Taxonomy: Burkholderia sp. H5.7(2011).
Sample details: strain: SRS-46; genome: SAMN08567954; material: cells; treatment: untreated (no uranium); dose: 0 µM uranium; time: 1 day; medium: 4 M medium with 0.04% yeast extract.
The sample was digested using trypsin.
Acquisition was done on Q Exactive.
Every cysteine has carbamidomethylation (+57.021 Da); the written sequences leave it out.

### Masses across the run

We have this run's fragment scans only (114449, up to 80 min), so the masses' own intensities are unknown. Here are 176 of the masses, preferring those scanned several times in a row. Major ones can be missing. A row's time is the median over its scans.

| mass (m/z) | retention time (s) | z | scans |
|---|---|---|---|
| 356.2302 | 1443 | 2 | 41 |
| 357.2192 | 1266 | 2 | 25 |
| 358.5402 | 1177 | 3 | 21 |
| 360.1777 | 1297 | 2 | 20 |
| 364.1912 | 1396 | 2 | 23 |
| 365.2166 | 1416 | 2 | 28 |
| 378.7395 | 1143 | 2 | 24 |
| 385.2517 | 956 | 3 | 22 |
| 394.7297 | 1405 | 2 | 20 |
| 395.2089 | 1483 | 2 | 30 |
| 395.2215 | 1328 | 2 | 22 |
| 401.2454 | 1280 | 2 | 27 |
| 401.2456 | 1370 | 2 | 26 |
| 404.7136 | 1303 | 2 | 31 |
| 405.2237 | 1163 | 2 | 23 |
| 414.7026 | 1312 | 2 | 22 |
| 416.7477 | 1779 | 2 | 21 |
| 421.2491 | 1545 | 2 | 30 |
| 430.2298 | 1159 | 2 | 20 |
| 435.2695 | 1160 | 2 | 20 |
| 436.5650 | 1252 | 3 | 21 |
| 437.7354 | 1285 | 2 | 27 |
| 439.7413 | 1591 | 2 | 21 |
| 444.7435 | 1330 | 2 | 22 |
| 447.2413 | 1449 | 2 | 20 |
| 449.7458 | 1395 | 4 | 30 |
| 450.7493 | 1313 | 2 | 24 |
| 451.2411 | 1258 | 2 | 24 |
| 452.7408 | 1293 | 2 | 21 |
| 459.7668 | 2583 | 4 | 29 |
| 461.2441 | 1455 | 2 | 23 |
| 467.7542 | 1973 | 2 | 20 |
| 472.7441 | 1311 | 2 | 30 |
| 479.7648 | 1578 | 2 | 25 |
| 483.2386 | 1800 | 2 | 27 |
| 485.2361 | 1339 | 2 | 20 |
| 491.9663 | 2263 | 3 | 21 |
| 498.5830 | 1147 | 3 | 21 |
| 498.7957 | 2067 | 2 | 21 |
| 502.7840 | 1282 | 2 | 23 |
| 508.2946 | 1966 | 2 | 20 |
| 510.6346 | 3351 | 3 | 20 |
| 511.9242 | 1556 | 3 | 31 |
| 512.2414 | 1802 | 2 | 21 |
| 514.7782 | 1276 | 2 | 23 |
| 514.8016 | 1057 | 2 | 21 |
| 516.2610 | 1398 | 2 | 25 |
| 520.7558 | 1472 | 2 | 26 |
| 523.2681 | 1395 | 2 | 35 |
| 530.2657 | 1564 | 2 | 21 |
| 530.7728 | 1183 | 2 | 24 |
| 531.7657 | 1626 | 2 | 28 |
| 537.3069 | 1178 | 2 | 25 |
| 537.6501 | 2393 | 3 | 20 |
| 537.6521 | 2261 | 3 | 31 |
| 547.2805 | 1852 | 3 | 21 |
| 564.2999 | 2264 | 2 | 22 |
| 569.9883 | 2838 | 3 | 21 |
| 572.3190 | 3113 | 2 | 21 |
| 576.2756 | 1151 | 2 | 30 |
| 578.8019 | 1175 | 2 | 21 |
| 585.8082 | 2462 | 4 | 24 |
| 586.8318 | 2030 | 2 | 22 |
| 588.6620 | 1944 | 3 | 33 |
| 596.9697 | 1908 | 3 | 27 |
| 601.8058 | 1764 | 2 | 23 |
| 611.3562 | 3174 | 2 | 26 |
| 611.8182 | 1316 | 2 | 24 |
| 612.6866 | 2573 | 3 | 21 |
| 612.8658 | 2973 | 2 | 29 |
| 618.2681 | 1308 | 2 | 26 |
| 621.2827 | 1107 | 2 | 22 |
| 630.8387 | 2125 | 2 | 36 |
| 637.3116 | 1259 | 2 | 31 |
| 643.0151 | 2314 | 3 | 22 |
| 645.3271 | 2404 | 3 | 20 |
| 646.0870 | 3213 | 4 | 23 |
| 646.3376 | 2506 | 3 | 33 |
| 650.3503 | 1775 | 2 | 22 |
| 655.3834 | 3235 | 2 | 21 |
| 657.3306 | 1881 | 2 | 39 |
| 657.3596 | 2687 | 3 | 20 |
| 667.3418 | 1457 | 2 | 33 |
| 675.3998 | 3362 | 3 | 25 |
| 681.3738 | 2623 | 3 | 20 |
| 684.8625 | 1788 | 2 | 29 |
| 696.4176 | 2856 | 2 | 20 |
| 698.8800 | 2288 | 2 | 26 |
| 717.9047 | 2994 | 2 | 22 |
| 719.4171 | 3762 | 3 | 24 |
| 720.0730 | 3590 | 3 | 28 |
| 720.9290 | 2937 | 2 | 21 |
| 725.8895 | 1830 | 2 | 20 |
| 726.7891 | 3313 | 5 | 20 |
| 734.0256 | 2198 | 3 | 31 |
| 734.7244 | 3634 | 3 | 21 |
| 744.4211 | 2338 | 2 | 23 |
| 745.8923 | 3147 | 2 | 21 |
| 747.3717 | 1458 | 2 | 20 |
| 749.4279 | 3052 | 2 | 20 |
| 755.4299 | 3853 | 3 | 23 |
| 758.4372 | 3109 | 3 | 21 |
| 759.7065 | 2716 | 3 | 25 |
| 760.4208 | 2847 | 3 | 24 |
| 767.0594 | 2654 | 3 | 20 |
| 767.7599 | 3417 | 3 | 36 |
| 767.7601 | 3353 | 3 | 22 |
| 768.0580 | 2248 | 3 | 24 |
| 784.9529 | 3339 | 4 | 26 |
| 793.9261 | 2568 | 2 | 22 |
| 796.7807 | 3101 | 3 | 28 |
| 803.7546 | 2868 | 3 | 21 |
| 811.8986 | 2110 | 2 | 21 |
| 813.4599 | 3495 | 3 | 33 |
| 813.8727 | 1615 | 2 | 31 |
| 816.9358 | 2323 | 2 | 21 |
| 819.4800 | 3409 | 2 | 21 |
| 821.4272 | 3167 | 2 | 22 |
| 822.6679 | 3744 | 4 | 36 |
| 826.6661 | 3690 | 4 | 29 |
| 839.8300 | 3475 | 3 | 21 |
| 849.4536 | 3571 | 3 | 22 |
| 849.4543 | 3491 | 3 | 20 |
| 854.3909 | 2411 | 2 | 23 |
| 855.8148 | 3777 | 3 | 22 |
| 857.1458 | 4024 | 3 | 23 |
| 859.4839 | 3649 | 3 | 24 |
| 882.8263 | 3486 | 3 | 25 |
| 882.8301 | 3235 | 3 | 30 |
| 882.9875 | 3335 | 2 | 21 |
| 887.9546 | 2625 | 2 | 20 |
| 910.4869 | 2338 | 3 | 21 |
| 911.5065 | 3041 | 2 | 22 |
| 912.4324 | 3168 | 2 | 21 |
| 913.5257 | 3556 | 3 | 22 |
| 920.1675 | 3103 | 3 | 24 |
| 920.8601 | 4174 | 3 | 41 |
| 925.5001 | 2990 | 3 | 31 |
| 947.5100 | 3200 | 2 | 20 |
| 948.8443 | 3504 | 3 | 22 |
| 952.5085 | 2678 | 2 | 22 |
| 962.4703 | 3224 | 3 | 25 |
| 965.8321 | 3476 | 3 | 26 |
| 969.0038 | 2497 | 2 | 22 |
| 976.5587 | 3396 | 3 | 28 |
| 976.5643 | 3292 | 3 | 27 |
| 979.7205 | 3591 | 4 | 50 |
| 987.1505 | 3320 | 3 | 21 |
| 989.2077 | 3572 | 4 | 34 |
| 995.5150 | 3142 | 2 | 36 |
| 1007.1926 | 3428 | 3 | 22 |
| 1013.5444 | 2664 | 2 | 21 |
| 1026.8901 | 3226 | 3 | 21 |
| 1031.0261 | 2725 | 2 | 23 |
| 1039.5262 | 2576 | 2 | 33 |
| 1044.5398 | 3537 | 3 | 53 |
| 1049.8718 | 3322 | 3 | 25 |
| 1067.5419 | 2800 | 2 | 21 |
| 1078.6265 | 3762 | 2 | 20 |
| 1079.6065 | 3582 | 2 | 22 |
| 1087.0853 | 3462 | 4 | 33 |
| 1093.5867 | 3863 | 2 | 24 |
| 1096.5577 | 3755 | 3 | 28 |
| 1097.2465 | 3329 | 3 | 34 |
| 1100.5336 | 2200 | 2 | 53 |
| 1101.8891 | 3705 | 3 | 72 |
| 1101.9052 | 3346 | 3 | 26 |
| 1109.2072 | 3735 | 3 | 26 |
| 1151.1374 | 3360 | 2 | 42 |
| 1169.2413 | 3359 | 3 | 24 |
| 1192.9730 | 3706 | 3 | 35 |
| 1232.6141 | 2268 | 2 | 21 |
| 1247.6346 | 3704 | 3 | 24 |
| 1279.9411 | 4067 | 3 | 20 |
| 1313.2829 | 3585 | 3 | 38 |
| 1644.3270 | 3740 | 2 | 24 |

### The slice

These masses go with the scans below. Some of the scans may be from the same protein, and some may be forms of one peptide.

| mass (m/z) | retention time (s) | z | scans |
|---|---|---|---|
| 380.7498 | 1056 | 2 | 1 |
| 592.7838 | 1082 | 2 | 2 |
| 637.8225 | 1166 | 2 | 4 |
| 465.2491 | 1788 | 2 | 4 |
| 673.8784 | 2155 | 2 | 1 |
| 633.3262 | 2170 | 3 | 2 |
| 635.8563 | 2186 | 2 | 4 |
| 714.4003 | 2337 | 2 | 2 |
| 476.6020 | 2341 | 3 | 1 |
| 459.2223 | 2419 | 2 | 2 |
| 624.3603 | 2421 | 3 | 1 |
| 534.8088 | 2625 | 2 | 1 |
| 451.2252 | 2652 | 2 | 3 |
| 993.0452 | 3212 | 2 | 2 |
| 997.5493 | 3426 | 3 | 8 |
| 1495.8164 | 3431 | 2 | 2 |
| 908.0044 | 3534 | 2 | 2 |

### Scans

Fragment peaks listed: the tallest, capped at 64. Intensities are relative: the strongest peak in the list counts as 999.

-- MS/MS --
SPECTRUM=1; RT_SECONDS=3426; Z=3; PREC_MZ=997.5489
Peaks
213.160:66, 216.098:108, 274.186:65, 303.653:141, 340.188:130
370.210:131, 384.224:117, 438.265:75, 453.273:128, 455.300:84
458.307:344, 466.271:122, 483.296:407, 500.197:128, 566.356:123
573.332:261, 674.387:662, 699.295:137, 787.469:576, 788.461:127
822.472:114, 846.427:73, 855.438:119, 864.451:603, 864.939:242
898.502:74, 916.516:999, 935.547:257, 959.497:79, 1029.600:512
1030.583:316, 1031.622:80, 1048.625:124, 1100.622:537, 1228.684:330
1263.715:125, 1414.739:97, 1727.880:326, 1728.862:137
Peak annotations: internal-LV (213.160), internal-SQ (216.098), y2+ (274.186), internal-PEL (340.188), internal-GVNV (370.210), b4+ (384.224), internal-PELL (453.273), a5+ (455.300), y4+ (458.307), b5-NH3+ (466.271), b5+ (483.296), internal-PDTGE (500.197), internal-PELLI (566.356), y5+ (573.332), y6+ (674.387), y7+ (787.469), b8+ (822.472), y16-H2O++ (855.438), y16++ (864.451), y8-H2O+ (898.502), y8+ (916.516), b9+ (935.547), y9+ (1029.600), b10-NH3+ (1031.622), b10+ (1048.625), y10+ (1100.622), y11+ (1228.684), b12+ (1263.715), y13+ (1414.739), y16+ (1727.880)
First choice: LGVNVPELLISQPDTGEQALEITDALVR
Probability: 0.99
From: Protein RecA (recA, P0C7V2, Burkholderia cepacia)

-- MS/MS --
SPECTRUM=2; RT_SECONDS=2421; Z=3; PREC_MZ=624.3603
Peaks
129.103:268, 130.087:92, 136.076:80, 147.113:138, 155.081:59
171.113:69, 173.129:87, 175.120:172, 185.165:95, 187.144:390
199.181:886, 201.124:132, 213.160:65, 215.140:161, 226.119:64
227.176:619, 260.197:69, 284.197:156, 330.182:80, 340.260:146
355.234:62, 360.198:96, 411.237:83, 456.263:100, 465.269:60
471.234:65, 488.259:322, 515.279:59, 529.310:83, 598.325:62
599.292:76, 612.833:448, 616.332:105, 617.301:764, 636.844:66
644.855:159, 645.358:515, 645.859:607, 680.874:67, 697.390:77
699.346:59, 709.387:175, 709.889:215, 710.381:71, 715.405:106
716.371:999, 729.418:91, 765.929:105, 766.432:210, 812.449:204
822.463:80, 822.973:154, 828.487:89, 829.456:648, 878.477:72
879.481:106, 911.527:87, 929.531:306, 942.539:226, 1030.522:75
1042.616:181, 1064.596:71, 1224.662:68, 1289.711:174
Peak annotations: internal-GI (171.113), internal-IS-CO (173.129), y1+ (175.120), internal-VL-CO (185.165), a2+ (187.144), internal-LL-CO (199.181), internal-IS (201.124), internal-VL (213.160), b2+ (215.140), internal-LL (227.176), y3+ (360.198), b9-H2O++ (456.263), b9++ (465.269), y4-NH3+ (471.234), y4+ (488.259), b6-H2O+ (598.325), b6+ (616.332), y5+ (617.301), y6-NH3+ (699.346), y6+ (716.371), b7+ (729.418), b8-H2O+ (812.449), y7+ (829.456), b9-H2O+ (911.527), b9+ (929.531), y8+ (942.539), b10+ (1042.616)
First choice: TISKEGITVLLVEQNAR
Probability: 0.99
From: a variant or close relative of ABC transporter family protein (DM43_5316, A0AA89CIA0, Burkholderia cepacia)

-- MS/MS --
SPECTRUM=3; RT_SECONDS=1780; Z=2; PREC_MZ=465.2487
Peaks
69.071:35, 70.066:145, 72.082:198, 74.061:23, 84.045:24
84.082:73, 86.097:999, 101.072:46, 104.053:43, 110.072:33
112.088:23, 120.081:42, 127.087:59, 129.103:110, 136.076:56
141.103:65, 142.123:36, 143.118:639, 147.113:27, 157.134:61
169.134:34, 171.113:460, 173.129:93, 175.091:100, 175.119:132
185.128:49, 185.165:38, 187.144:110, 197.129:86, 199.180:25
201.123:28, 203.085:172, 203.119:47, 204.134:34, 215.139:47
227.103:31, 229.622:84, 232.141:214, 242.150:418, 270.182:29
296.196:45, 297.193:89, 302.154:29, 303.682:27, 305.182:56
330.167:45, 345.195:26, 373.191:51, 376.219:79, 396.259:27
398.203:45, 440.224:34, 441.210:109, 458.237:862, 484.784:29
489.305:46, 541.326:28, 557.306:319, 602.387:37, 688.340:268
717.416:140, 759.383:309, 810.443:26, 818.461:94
Peak annotations: imm P (70.066), imm V (72.082), imm E-H2O (84.045), imm L/I (86.097), imm M (104.053), imm R-NH3 (112.088), a2+ (143.118), internal-LA-CO (157.134), internal-VP-CO (169.134), b2+ (171.113), internal-AM-CO (175.091), y1+ (175.119), internal-LA (185.128), internal-VP (197.129), internal-AM (203.085), internal-PE (227.103), y4++ (229.622), y2+ (232.141), b3+ (242.150), internal-AMV (302.154), a4+ (345.195), b4+ (373.191), y4-H2O+ (440.224), y4-NH3+ (441.210), y4+ (458.237), y5+ (557.306), y6+ (688.340), y7+ (759.383)
First choice: GLAMVPEGR
Probability: 0.99
From: ABC transporter family protein (DM43_5316, A0AA89CIA0, Burkholderia cepacia)

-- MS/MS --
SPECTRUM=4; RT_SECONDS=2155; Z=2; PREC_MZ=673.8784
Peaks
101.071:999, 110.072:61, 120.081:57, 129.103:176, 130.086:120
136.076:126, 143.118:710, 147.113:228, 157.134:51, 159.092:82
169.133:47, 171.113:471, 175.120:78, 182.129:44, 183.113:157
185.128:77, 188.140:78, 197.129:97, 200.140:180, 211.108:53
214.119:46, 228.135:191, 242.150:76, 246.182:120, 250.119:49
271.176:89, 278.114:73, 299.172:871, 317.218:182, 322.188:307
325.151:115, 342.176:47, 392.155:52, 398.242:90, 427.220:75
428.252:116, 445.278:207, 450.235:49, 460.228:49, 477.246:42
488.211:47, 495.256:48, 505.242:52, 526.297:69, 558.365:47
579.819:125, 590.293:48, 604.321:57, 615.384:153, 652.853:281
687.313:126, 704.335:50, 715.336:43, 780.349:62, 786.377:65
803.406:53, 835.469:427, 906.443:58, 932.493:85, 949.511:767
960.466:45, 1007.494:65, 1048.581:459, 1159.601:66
Peak annotations: imm Q (101.071), y1-H2O+ (129.103), y1-NH3+ (130.086), imm Y (136.076), a2+ (143.118), y1+ (147.113), b2+ (171.113), internal-QV-CO (200.140), internal-VN (214.119), internal-QV (228.135), internal-LQ (242.150), y2+ (246.182), internal-NY-CO (250.119), a3+ (271.176), internal-NY (278.114), b3+ (299.172), y3+ (317.218), internal-QVN (342.176), internal-NYGG (392.155), b4+ (398.242), y4-NH3+ (428.252), y4+ (445.278), b5-NH3+ (495.256), internal-QVNY (505.242), y5+ (558.365), y6+ (615.384), b7-NH3+ (715.336), y8+ (835.469), y9-NH3+ (932.493), y9+ (949.511), y10+ (1048.581)
First choice: GLQVNYGGIQAVK
Probability: 0.99
From: ABC transporter family protein (DM43_5316, A0AA89CIA0, Burkholderia cepacia)

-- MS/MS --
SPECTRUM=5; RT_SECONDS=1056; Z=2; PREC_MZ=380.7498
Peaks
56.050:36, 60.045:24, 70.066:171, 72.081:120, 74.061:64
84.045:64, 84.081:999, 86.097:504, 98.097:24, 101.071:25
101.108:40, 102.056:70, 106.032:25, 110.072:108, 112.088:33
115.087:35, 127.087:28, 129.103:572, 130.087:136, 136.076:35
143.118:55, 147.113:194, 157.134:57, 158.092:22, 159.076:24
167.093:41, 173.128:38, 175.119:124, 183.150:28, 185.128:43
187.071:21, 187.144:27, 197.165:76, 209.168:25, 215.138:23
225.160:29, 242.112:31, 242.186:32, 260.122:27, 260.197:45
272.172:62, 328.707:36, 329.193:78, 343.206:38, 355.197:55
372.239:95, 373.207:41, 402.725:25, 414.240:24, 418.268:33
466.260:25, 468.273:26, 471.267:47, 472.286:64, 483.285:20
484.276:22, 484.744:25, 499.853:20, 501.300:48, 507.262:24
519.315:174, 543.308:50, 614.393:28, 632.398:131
Peak annotations: imm T (74.061), imm K-NH3 (84.081), imm L/I (86.097), a1+ (101.108), y1-H2O+ (129.103), y1-NH3+ (130.087), y1+ (147.113), b2-NH3+ (225.160), internal-TGT-H2O (242.112), b2+ (242.186), internal-TGT (260.122), y2+ (260.197), p-NH3++ (372.239), internal-LTGT (373.207), y4+ (418.268), b5-NH3+ (484.276), b5+ (501.300), y5+ (519.315), b6+ (614.393), y6+ (632.398)
First choice: KLTGTIK
Probability: 0.98
From: Protein RecA (recA, P0C7V2, Burkholderia cepacia)

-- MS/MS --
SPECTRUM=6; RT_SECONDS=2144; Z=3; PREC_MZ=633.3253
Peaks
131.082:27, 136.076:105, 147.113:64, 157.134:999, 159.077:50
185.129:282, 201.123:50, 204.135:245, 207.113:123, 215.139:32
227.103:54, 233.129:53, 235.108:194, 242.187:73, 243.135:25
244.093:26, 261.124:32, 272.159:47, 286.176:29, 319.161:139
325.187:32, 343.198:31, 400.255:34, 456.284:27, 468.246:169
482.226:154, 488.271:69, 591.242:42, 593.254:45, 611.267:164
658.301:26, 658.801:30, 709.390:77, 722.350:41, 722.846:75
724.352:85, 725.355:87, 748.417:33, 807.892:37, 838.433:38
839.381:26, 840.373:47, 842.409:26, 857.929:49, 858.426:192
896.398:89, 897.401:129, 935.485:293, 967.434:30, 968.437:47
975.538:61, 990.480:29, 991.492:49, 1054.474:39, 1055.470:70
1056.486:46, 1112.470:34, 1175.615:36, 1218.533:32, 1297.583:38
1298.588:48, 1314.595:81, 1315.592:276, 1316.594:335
Peak annotations: internal-TG-CO (131.082), imm Y (136.076), y1+ (147.113), a2+ (157.134), internal-TG (159.077), b2+ (185.129), y2+ (204.135), internal-IT (215.139), internal-PY-CO (233.129), internal-LK (242.187), internal-IE (243.135), internal-AGD (244.093), internal-PY (261.124), internal-ITG (272.159), b3+ (286.176), y3+ (319.161), b4-H2O+ (325.187), b4+ (343.198), internal-TGLK (400.255), b5+ (456.284), y4+ (482.226), internal-PYSAGD (591.242), y5-H2O+ (593.254), y5+ (611.267), y6+ (724.352), y7+ (839.381), y8+ (896.398), y9+ (967.434), y10+ (1054.474), y12+ (1314.595)
First choice: AITGLKPYSAGDIEYDGK
Probability: 0.99
From: ABC transporter family protein (DM43_5316, A0AA89CIA0, Burkholderia cepacia)

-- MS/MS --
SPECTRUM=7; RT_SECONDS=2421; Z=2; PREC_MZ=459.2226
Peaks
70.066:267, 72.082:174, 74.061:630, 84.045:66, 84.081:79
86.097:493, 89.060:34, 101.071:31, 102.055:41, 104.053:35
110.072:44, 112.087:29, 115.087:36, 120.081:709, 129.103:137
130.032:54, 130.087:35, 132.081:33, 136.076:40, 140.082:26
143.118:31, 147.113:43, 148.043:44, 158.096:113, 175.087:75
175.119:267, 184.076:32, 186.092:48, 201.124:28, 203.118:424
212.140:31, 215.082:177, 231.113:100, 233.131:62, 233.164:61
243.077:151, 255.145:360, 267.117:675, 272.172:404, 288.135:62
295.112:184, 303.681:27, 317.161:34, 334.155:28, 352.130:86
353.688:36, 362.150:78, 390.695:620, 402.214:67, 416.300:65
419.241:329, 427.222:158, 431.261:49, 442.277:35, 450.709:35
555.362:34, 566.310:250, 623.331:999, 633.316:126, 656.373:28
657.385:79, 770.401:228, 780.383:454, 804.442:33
Peak annotations: imm P (70.066), imm M (104.053), imm R-NH3 (112.087), imm F (120.081), y1+ (175.119), b2-CH4SO+ (231.113), y2-NH3+ (255.145), a2+ (267.117), y2+ (272.172), b3-CH4SO+ (288.135), b2+ (295.112), b3+ (352.130), y3-NH3+ (402.214), y3+ (419.241), p-CH4SO++ (427.222), p-NH3++ (450.709), y4+ (566.310), y5+ (623.331), y6+ (770.401)
First choice: M[Oxidation]FGFFPR
Probability: 0.99
From: ABC transporter family protein (DM43_5316, A0AA89CIA0, Burkholderia cepacia)

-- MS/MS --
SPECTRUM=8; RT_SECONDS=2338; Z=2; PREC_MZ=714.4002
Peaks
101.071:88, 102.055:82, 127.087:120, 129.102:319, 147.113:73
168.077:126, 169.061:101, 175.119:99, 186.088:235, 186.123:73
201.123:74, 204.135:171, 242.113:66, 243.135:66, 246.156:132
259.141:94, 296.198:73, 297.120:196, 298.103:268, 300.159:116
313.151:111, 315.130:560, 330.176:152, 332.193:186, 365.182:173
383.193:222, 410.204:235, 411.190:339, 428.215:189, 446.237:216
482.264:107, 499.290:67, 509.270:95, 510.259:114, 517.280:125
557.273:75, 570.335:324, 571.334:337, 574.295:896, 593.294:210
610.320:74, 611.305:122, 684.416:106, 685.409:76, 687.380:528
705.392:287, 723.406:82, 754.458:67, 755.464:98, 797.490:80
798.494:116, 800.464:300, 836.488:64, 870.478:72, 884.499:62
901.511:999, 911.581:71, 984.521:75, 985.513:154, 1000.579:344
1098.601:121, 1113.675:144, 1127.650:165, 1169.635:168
Peak annotations: a1+ (101.071), imm E (102.055), y1-H2O+ (129.102), y1+ (147.113), b2-H2O+ (168.077), b2-NH3+ (169.061), b2+ (186.088), y2-H2O+ (186.123), internal-VT (201.123), y2+ (204.135), internal-EL (243.135), b3-H2O+ (297.120), b3-NH3+ (298.103), internal-GEL (300.159), b3+ (315.130), y4+ (332.193), b4-H2O+ (410.204), b4-NH3+ (411.190), b4+ (428.215), y5+ (446.237), b5-H2O+ (509.270), b5-NH3+ (510.259), y7-NH3+ (557.273), y7+ (574.295), b6-H2O+ (610.320), b6-NH3+ (611.305), y8+ (687.380), p-H2O++ (705.392), b7-H2O+ (723.406), y9+ (800.464), b8-H2O+ (836.488), y10+ (901.511), y11+ (1000.579), y12+ (1113.675)
First choice: QGELVTLIGANGAGK
Probability: 0.99
From: ABC transporter family protein (DM43_5316, A0AA89CIA0, Burkholderia cepacia)

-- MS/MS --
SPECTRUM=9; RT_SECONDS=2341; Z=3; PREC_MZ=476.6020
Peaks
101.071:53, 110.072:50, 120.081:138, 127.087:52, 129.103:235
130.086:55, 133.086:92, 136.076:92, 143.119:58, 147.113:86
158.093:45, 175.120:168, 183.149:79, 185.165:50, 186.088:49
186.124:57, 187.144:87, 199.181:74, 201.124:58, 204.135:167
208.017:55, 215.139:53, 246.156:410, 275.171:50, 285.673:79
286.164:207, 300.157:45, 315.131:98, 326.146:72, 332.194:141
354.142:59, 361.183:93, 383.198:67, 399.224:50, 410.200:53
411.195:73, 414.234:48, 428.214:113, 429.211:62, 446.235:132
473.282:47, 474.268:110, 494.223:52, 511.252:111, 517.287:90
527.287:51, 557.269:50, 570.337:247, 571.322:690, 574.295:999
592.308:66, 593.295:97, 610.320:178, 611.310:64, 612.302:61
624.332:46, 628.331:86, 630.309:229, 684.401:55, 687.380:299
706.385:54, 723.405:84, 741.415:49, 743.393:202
The same neutral mass as scan 8, in a different charge state and at about the same time. The peaks in common include that scan's b3+, b4+, y1+, y2+, y4+, y5+, y7+ and y8+.
Peak annotations: a1+ (101.071), y1-H2O+ (129.103), y1-NH3+ (130.086), y1+ (147.113), a2+ (158.093), b2+ (186.088), y2-H2O+ (186.124), y2+ (204.135), y3+ (275.171), internal-GEL (300.157), b3+ (315.131), y4+ (332.194), internal-GELV (399.224), b4-H2O+ (410.200), b4+ (428.214), y5-NH3+ (429.211), y5+ (446.235), b5+ (527.287), y7-NH3+ (557.269), y7+ (574.295), b6-H2O+ (610.320), b6-NH3+ (611.310), b6+ (628.331), y8+ (687.380), b7-H2O+ (723.405), b7+ (741.415)
First choice: QGELVTLIGANGAGK
Probability: 0.99
From: ABC transporter family protein (DM43_5316, A0AA89CIA0, Burkholderia cepacia)

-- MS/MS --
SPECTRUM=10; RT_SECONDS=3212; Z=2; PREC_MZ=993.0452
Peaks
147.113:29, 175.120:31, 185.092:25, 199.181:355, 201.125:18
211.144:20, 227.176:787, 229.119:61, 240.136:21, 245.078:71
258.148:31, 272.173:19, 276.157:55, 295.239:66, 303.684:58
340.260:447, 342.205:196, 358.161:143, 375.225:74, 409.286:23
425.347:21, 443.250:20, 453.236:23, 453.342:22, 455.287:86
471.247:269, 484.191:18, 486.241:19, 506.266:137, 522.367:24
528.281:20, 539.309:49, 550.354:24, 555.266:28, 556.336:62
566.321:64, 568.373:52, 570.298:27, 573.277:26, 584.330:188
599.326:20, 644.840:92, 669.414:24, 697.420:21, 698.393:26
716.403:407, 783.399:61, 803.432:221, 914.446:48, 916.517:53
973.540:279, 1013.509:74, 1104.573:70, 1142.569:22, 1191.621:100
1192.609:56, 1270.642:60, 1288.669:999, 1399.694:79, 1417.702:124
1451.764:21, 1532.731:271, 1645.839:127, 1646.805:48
Peak annotations: y1+ (147.113), internal-PS (185.092), a2+ (199.181), internal-LS (201.125), internal-PI (211.144), b2+ (227.176), internal-LD (229.119), internal-DE (245.078), y2-H2O+ (258.148), y2+ (276.157), b3+ (340.260), internal-LLD (342.205), internal-LDE (358.161), y3+ (375.225), a4+ (425.347), b4+ (453.342), internal-LLLD (455.287), internal-LLDE (471.247), internal-PSMGL (486.241), y4+ (506.266), b5-H2O+ (550.354), b5+ (568.373), internal-PIMVE (570.298), y12++ (644.840), b6+ (697.420), y6-H2O+ (698.393), y6+ (716.403), y7+ (803.432), y8+ (916.517), y9+ (973.540), y10+ (1104.573), y11+ (1191.621), y12-H2O+ (1270.642), y12+ (1288.669), y13-H2O+ (1399.694), y13+ (1417.702), y14+ (1532.731), y15+ (1645.839)
First choice: LLLLDEPSMGLSPIMVEK
Probability: 0.99
From: ABC transporter family protein (DM43_5316, A0AA89CIA0, Burkholderia cepacia)

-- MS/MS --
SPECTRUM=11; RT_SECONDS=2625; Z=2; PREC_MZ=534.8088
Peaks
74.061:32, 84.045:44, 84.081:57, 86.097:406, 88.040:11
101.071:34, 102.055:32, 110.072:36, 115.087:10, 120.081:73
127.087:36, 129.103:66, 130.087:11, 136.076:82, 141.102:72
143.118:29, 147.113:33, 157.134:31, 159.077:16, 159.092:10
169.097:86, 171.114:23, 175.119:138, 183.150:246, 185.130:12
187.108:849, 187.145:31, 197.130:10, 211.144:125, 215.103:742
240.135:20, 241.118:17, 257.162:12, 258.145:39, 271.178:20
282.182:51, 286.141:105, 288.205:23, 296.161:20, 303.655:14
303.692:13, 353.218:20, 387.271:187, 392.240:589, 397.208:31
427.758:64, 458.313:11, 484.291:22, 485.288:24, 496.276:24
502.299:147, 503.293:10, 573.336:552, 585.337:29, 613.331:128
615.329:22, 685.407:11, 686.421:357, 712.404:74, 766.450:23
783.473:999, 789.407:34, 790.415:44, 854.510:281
Peak annotations: a1+ (74.061), imm L/I (86.097), imm D (88.040), internal-AL-CO (157.134), a2+ (171.114), y1+ (175.119), internal-PL-CO (183.150), internal-AL (185.130), internal-VD-CO (187.108), internal-PL (211.144), internal-VD (215.103), a3+ (258.145), y2-NH3+ (271.178), b3+ (286.141), y2+ (288.205), y7++ (392.240), b5+ (496.276), y5+ (573.336), y6+ (686.421), y7-NH3+ (766.450), y7+ (783.473)
First choice: TPSPLVDALR
Probability: 0.99
From: Bacterial regulatory helix-turn-helix, lysR family protein (DM43_493, A0AA88Z0Y0, Burkholderia cepacia)

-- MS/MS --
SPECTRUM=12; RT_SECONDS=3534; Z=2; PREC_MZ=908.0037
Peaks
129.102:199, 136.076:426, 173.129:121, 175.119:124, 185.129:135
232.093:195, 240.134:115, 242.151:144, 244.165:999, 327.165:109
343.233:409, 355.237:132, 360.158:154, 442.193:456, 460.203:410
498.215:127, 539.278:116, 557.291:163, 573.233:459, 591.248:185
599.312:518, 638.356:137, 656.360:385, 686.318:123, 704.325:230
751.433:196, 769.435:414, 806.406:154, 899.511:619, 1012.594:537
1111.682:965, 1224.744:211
Peak annotations: y1-H2O+ (129.102), internal-AL (185.129), b3+ (232.093), internal-VAA (242.151), y2+ (244.165), b4-H2O+ (327.165), y3+ (343.233), internal-IDM (360.158), b5-H2O+ (442.193), b5+ (460.203), b6-H2O+ (573.233), b6+ (591.248), b7-H2O+ (686.318), b7+ (704.325), y9+ (899.511), y10+ (1012.594), y11+ (1111.682), y12+ (1224.744)
First choice: SGSIDMIVIDSVAALVPK
Probability: 0.90
From: Protein RecA (recA, P0C7V2, Burkholderia cepacia)

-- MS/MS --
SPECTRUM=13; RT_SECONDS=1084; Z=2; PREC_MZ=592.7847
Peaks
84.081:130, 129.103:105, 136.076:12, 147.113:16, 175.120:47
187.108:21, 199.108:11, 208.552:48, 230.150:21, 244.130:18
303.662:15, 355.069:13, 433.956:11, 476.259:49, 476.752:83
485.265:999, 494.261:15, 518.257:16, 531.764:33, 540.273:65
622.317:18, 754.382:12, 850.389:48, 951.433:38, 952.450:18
Peak annotations: nothing assigned
First choice: unknown

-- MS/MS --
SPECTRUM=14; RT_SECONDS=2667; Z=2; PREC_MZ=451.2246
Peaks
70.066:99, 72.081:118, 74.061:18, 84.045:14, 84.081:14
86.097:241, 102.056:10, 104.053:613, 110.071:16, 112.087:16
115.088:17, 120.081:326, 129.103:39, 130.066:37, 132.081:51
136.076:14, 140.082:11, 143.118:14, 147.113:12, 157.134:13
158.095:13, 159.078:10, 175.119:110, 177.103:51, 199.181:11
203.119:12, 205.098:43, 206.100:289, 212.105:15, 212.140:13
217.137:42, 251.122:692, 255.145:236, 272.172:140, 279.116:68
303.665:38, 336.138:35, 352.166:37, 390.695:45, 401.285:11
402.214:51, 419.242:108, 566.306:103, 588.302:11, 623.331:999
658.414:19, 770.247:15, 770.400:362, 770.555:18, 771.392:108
Against scan 7, this peptide measures about 16.00 Da lighter. Recurring here: that scan's y1+, y2+, y3+, y4+, y5+ and y6+. Moved by the same mass: scan 7's b2+ to 279.116, b3+ to 336.138.
Peak annotations: imm P (70.066), imm M (104.053), imm R-NH3 (112.087), imm F (120.081), y1-NH3+ (158.095), y1+ (175.119), internal-FG-CO (177.103), internal-FG (205.098), a2+ (251.122), y2-NH3+ (255.145), y2+ (272.172), b2+ (279.116), b3+ (336.138), internal-FGF (352.166), y3-NH3+ (402.214), y3+ (419.242), y4+ (566.306), y5+ (623.331), y6+ (770.400)
First choice: MFGFFPR
Probability: 0.99
From: ABC transporter family protein (DM43_5316, A0AA89CIA0, Burkholderia cepacia)

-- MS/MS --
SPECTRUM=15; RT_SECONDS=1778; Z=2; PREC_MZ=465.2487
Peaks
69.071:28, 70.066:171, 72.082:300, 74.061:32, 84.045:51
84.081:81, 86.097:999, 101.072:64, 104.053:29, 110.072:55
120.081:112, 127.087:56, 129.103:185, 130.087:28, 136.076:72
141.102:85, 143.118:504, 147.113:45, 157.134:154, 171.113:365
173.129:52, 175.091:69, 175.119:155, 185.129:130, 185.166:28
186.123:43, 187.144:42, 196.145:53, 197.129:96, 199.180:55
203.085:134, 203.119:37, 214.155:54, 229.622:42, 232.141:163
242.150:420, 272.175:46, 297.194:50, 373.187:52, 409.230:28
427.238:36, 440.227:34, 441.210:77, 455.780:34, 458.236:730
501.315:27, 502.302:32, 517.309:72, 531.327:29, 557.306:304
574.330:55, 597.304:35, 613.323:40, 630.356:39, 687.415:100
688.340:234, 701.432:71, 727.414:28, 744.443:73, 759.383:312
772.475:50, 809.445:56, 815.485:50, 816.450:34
The same precursor as scan 3 and at about the same time. Recurring here: scan 3's b4+, y1+, y2+, y4+, y4++, y5+, y6+ and y7+.
Peak annotations: imm P (70.066), imm V (72.082), imm E-H2O (84.045), imm L/I (86.097), imm M (104.053), a2+ (143.118), internal-LA-CO (157.134), b2+ (171.113), internal-AM-CO (175.091), y1+ (175.119), internal-LA (185.129), internal-VP (197.129), internal-AM (203.085), a3+ (214.155), y4++ (229.622), y2+ (232.141), b3+ (242.150), b4+ (373.187), y4-H2O+ (440.227), y4-NH3+ (441.210), y4+ (458.236), y5+ (557.306), y6+ (688.340), y7+ (759.383)
First choice: GLAMVPEGR
Probability: 0.99
From: ABC transporter family protein (DM43_5316, A0AA89CIA0, Burkholderia cepacia)

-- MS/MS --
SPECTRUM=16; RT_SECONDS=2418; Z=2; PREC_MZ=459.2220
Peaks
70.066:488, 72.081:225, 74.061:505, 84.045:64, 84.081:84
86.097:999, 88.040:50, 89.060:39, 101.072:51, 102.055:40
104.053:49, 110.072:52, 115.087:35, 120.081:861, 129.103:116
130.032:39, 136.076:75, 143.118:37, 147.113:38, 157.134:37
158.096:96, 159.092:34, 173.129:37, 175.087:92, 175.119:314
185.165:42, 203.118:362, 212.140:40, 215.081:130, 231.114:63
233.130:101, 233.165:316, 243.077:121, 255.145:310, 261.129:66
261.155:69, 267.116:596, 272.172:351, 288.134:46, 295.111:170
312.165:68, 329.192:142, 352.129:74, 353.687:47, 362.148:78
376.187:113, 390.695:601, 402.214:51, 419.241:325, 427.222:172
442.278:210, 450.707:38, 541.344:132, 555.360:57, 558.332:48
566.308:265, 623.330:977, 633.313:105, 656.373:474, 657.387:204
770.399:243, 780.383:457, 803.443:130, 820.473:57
Same precursor as scan 7 and at about the same time. Shared peaks include that scan's b2+, b3+, y1+, y2+, y3+, y4+, y5+ and y6+.
Peak annotations: imm P (70.066), imm M (104.053), imm F (120.081), y1+ (175.119), b2-CH4SO+ (231.114), y2-NH3+ (255.145), a2+ (267.116), y2+ (272.172), b3-CH4SO+ (288.134), b2+ (295.111), y5++ (312.165), b3+ (352.129), y3-NH3+ (402.214), y3+ (419.241), p-CH4SO++ (427.222), p-NH3++ (450.707), y4+ (566.308), y5+ (623.330), y6+ (770.399)
First choice: M[Oxidation]FGFFPR
Probability: 0.99
From: ABC transporter family protein (DM43_5316, A0AA89CIA0, Burkholderia cepacia)
Another precursor seems to contribute: LFDVLGPR (2+), giving y3+ (329.192), b3+ (376.187), y4+ (442.278), y5+ (541.344), y6+ (656.373), y7+ (803.443)

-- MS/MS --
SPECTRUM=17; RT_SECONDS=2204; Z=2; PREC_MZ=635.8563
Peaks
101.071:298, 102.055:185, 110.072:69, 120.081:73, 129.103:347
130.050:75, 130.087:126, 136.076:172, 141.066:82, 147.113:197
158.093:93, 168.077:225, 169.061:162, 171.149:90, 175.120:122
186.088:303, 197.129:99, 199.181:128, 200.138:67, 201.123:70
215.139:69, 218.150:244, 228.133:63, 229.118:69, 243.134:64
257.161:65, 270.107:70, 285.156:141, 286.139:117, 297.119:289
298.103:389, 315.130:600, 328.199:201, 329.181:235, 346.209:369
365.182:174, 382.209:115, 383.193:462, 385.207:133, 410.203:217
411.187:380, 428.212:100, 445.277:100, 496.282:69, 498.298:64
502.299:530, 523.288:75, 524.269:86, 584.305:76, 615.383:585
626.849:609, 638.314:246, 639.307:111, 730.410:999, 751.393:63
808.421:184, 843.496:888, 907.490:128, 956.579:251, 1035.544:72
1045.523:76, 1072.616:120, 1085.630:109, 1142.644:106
Peak annotations: a1+ (101.071), imm E (102.055), y1-H2O+ (129.103), y1-NH3+ (130.087), y1+ (147.113), a2+ (158.093), b2-H2O+ (168.077), b2-NH3+ (169.061), b2+ (186.088), y2-H2O+ (200.138), y2-NH3+ (201.123), internal-EI-CO (215.139), y2+ (218.150), internal-VQ (228.133), internal-ID (229.118), internal-EI (243.134), internal-GVQ (285.156), internal-DLG (286.139), b3-H2O+ (297.119), b3-NH3+ (298.103), b3+ (315.130), y3-H2O+ (328.199), y3-NH3+ (329.181), y3+ (346.209), internal-DLGV (385.207), b4-H2O+ (410.203), b4-NH3+ (411.187), b4+ (428.212), y4+ (445.277), y5+ (502.299), b5-H2O+ (523.288), b5-NH3+ (524.269), y6+ (615.383), p-H2O++ (626.849), b6-H2O+ (638.314), y7+ (730.410), b7-H2O+ (751.393), b8-H2O+ (808.421), y8+ (843.496), b9-H2O+ (907.490), y9+ (956.579), b10-H2O+ (1035.544), y10+ (1085.630), y11+ (1142.644)
First choice: QGEIIDLGVQAK
Probability: 0.99
From: Protein RecA (recA, P0C7V2, Burkholderia cepacia)

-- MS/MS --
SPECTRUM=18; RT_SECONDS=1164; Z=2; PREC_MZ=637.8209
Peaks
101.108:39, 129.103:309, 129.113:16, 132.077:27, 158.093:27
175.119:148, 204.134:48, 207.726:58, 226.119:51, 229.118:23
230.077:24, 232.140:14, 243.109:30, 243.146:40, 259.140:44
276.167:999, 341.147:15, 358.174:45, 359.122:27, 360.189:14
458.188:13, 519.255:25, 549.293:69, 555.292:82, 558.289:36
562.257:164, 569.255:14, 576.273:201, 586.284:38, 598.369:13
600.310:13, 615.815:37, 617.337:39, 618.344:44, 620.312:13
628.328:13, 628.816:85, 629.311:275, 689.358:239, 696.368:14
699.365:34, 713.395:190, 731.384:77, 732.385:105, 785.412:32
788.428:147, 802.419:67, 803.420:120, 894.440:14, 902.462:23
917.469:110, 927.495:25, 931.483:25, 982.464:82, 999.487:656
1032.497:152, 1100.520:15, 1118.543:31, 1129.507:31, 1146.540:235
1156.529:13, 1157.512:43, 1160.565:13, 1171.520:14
Peak annotations: a1+ (101.108), imm R (129.113), y1-NH3+ (158.093), y1+ (175.119), b2-NH3+ (226.119), internal-EV (229.118), internal-ND (230.077), b2+ (243.146), y2-NH3+ (259.140), y2+ (276.167), b3-NH3+ (341.147), b3+ (358.174), internal-NDE (359.122), internal-NDEV (458.188), y4+ (519.255), a5+ (558.289), b5-NH3+ (569.255), y5+ (576.273), b5+ (586.284), p-H2O++ (628.816), p-NH3++ (629.311), y6+ (689.358), b6+ (699.365), y7+ (788.428), y8+ (917.469), y9+ (1032.497), b10+ (1100.520), y10-NH3+ (1129.507), y10+ (1146.540)
First choice: KNDEVIGNETR
Probability: 0.99
From: Protein RecA (recA, P0C7V2, Burkholderia cepacia)

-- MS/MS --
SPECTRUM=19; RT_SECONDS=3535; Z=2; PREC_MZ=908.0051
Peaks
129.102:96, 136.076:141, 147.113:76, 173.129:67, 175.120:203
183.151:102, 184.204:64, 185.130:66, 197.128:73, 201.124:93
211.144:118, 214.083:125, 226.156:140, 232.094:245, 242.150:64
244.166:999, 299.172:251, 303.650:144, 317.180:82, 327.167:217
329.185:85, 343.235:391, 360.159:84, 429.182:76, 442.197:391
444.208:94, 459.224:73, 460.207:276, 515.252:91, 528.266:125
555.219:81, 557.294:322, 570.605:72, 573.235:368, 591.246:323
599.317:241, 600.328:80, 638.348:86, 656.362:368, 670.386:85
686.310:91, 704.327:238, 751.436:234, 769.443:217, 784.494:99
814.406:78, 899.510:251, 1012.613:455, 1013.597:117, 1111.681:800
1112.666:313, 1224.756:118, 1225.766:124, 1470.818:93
The same precursor as scan 12 and at about the same time. The peaks in common include that scan's b6+, b7+, y2+, y3+, y9+, y10+, y11+ and y12+.
Peak annotations: y1-H2O+ (129.102), y1+ (147.113), internal-SI-CO (173.129), internal-AL (185.130), internal-VP (197.128), internal-SI (201.124), b3-H2O+ (214.083), y2-H2O+ (226.156), b3+ (232.094), internal-VAA (242.150), y2+ (244.166), b4-H2O+ (327.167), internal-SVAA (329.185), y3+ (343.235), internal-IDM (360.159), b5-H2O+ (442.197), b5+ (460.207), b6-H2O+ (573.235), b6+ (591.246), b7-H2O+ (686.310), b7+ (704.327), y8+ (784.494), y9+ (899.510), y10+ (1012.613), y11+ (1111.681), y12+ (1224.756), y12+ 13C (1225.766), y14+ (1470.818)
First choice: SGSIDMIVIDSVAALVPK
Probability: 0.99
From: Protein RecA (recA, P0C7V2, Burkholderia cepacia)

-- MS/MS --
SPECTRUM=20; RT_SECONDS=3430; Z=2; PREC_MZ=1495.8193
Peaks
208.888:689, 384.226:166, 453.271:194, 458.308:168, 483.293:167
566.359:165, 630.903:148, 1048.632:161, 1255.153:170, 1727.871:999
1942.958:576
The same neutral mass as scan 1, in a different charge state and at about the same time. The peaks in common include scan 1's b4+, b5+, b10+, y4+ and y16+.
Peak annotations: b4+ (384.226), internal-PELL (453.271), y4+ (458.308), b5+ (483.293), b10+ (1048.632), y16+ (1727.871), y18+ (1942.958)
First choice: LGVNVPELLISQPDTGEQALEITDALVR
Probability: 0.60
Lower-ranked matches: another sequence or form [0.40]
From: Protein RecA (recA, P0C7V2, Burkholderia cepacia), if the peptide is right

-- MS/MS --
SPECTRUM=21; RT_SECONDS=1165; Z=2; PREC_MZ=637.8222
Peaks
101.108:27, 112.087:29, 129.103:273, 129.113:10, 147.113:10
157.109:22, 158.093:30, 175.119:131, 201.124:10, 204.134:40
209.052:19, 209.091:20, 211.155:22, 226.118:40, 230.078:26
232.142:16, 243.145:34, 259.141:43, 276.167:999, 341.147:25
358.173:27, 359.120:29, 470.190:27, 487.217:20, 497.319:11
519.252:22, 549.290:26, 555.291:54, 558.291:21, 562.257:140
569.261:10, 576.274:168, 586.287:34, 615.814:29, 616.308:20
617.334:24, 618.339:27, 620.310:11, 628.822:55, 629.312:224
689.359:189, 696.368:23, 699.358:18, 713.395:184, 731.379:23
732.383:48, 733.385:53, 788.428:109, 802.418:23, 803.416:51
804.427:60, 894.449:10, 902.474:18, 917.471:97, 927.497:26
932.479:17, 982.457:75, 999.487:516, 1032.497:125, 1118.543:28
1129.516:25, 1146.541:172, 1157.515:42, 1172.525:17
Same precursor as scan 18 and at about the same time. The peaks in common include that scan's y2+, y4+, y5+, y6+, y7+, y8+, y9+ and y10+.
Peak annotations: a1+ (101.108), imm R-NH3 (112.087), imm R (129.113), y1-H2O+ (157.109), y1-NH3+ (158.093), y1+ (175.119), b2-NH3+ (226.118), internal-ND (230.078), b2+ (243.145), y2-NH3+ (259.141), y2+ (276.167), b3-NH3+ (341.147), b3+ (358.173), internal-NDE (359.120), b4-NH3+ (470.190), b4+ (487.217), y4+ (519.252), a5+ (558.291), b5-NH3+ (569.261), y5+ (576.274), b5+ (586.287), p-H2O++ (628.822), p-NH3++ (629.312), y6+ (689.359), y7+ (788.428), y8+ (917.471), b9-NH3+ (982.457), y9+ (1032.497), y10-NH3+ (1129.516), y10+ (1146.541)
First choice: KNDEVIGNETR
Probability: 0.99
From: Protein RecA (recA, P0C7V2, Burkholderia cepacia)

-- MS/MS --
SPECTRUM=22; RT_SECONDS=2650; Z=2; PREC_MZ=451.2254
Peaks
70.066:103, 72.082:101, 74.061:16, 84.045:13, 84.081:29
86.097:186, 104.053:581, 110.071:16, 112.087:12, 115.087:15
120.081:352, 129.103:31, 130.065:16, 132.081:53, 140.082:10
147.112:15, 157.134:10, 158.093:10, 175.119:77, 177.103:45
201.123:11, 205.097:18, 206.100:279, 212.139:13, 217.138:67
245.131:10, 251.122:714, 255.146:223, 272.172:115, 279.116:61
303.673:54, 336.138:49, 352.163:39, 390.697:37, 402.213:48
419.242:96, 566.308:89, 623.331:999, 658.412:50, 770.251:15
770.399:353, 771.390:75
Same precursor as scan 14 and at about the same time. Shared peaks include that scan's b2+, b3+, y1+, y2+, y3+, y4+, y5+ and y6+.
Peak annotations: imm P (70.066), imm M (104.053), imm R-NH3 (112.087), imm F (120.081), y1-NH3+ (158.093), y1+ (175.119), internal-FG-CO (177.103), internal-FG (205.097), internal-FP (245.131), a2+ (251.122), y2-NH3+ (255.146), y2+ (272.172), b2+ (279.116), b3+ (336.138), internal-FGF (352.163), y3-NH3+ (402.213), y3+ (419.242), y4+ (566.308), y5+ (623.331), y6+ (770.399)
First choice: MFGFFPR
Probability: 0.99
From: ABC transporter family protein (DM43_5316, A0AA89CIA0, Burkholderia cepacia)

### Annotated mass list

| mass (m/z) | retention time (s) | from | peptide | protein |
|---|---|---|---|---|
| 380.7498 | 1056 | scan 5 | KLTGTIK | recA |
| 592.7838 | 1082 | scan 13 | no label | - |
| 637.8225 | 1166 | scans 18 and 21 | KNDEVIGNETR | recA |
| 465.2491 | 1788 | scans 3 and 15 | GLAMVPEGR | ABC transporter family protein (A0AA89CIA0) |
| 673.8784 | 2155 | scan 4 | GLQVNYGGIQAVK | ABC transporter family protein (A0AA89CIA0) |
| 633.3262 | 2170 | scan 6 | AITGLKPYSAGDIEYDGK | ABC transporter family protein (A0AA89CIA0) |
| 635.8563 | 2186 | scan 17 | QGEIIDLGVQAK | recA |
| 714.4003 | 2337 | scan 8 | QGELVTLIGANGAGK | ABC transporter family protein (A0AA89CIA0) |
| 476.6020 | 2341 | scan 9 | QGELVTLIGANGAGK | ABC transporter family protein (A0AA89CIA0) |
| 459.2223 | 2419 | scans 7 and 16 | M[Oxidation]FGFFPR | ABC transporter family protein (A0AA89CIA0) |
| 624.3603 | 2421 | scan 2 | TISKEGITVLLVEQNAR | a variant or close relative of ABC transporter family protein (A0AA89CIA0) |
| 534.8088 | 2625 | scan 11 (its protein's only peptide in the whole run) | TPSPLVDALR | Bacterial regulatory helix-turn-helix, lysR family protein (A0AA88Z0Y0) (rests on one peptide) |
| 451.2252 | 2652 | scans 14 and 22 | MFGFFPR | ABC transporter family protein (A0AA89CIA0) |
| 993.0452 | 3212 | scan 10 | LLLLDEPSMGLSPIMVEK | ABC transporter family protein (A0AA89CIA0) |
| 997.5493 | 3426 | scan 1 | LGVNVPELLISQPDTGEQALEITDALVR | recA |
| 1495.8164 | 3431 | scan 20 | LGVNVPELLISQPDTGEQALEITDALVR (uncertain) | recA, if the peptide is right |
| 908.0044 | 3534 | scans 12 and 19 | SGSIDMIVIDSVAALVPK | recA |

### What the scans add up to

- Scans 1, 5, 12, 17, 18, 19 and 21: 5 peptides of Protein RecA (recA, P0C7V2, Burkholderia cepacia). These scans cover residues 107-152, 177-183, 233-243 and 271-282 of its 347 residues. Scan 20 may belong here too.
- Scans 2, 3, 4, 6, 7, 8, 9, 10, 14, 15, 16 and 22: 7 peptides of ABC transporter family protein (DM43_5316, A0AA89CIA0, Burkholderia cepacia) or of its close relatives.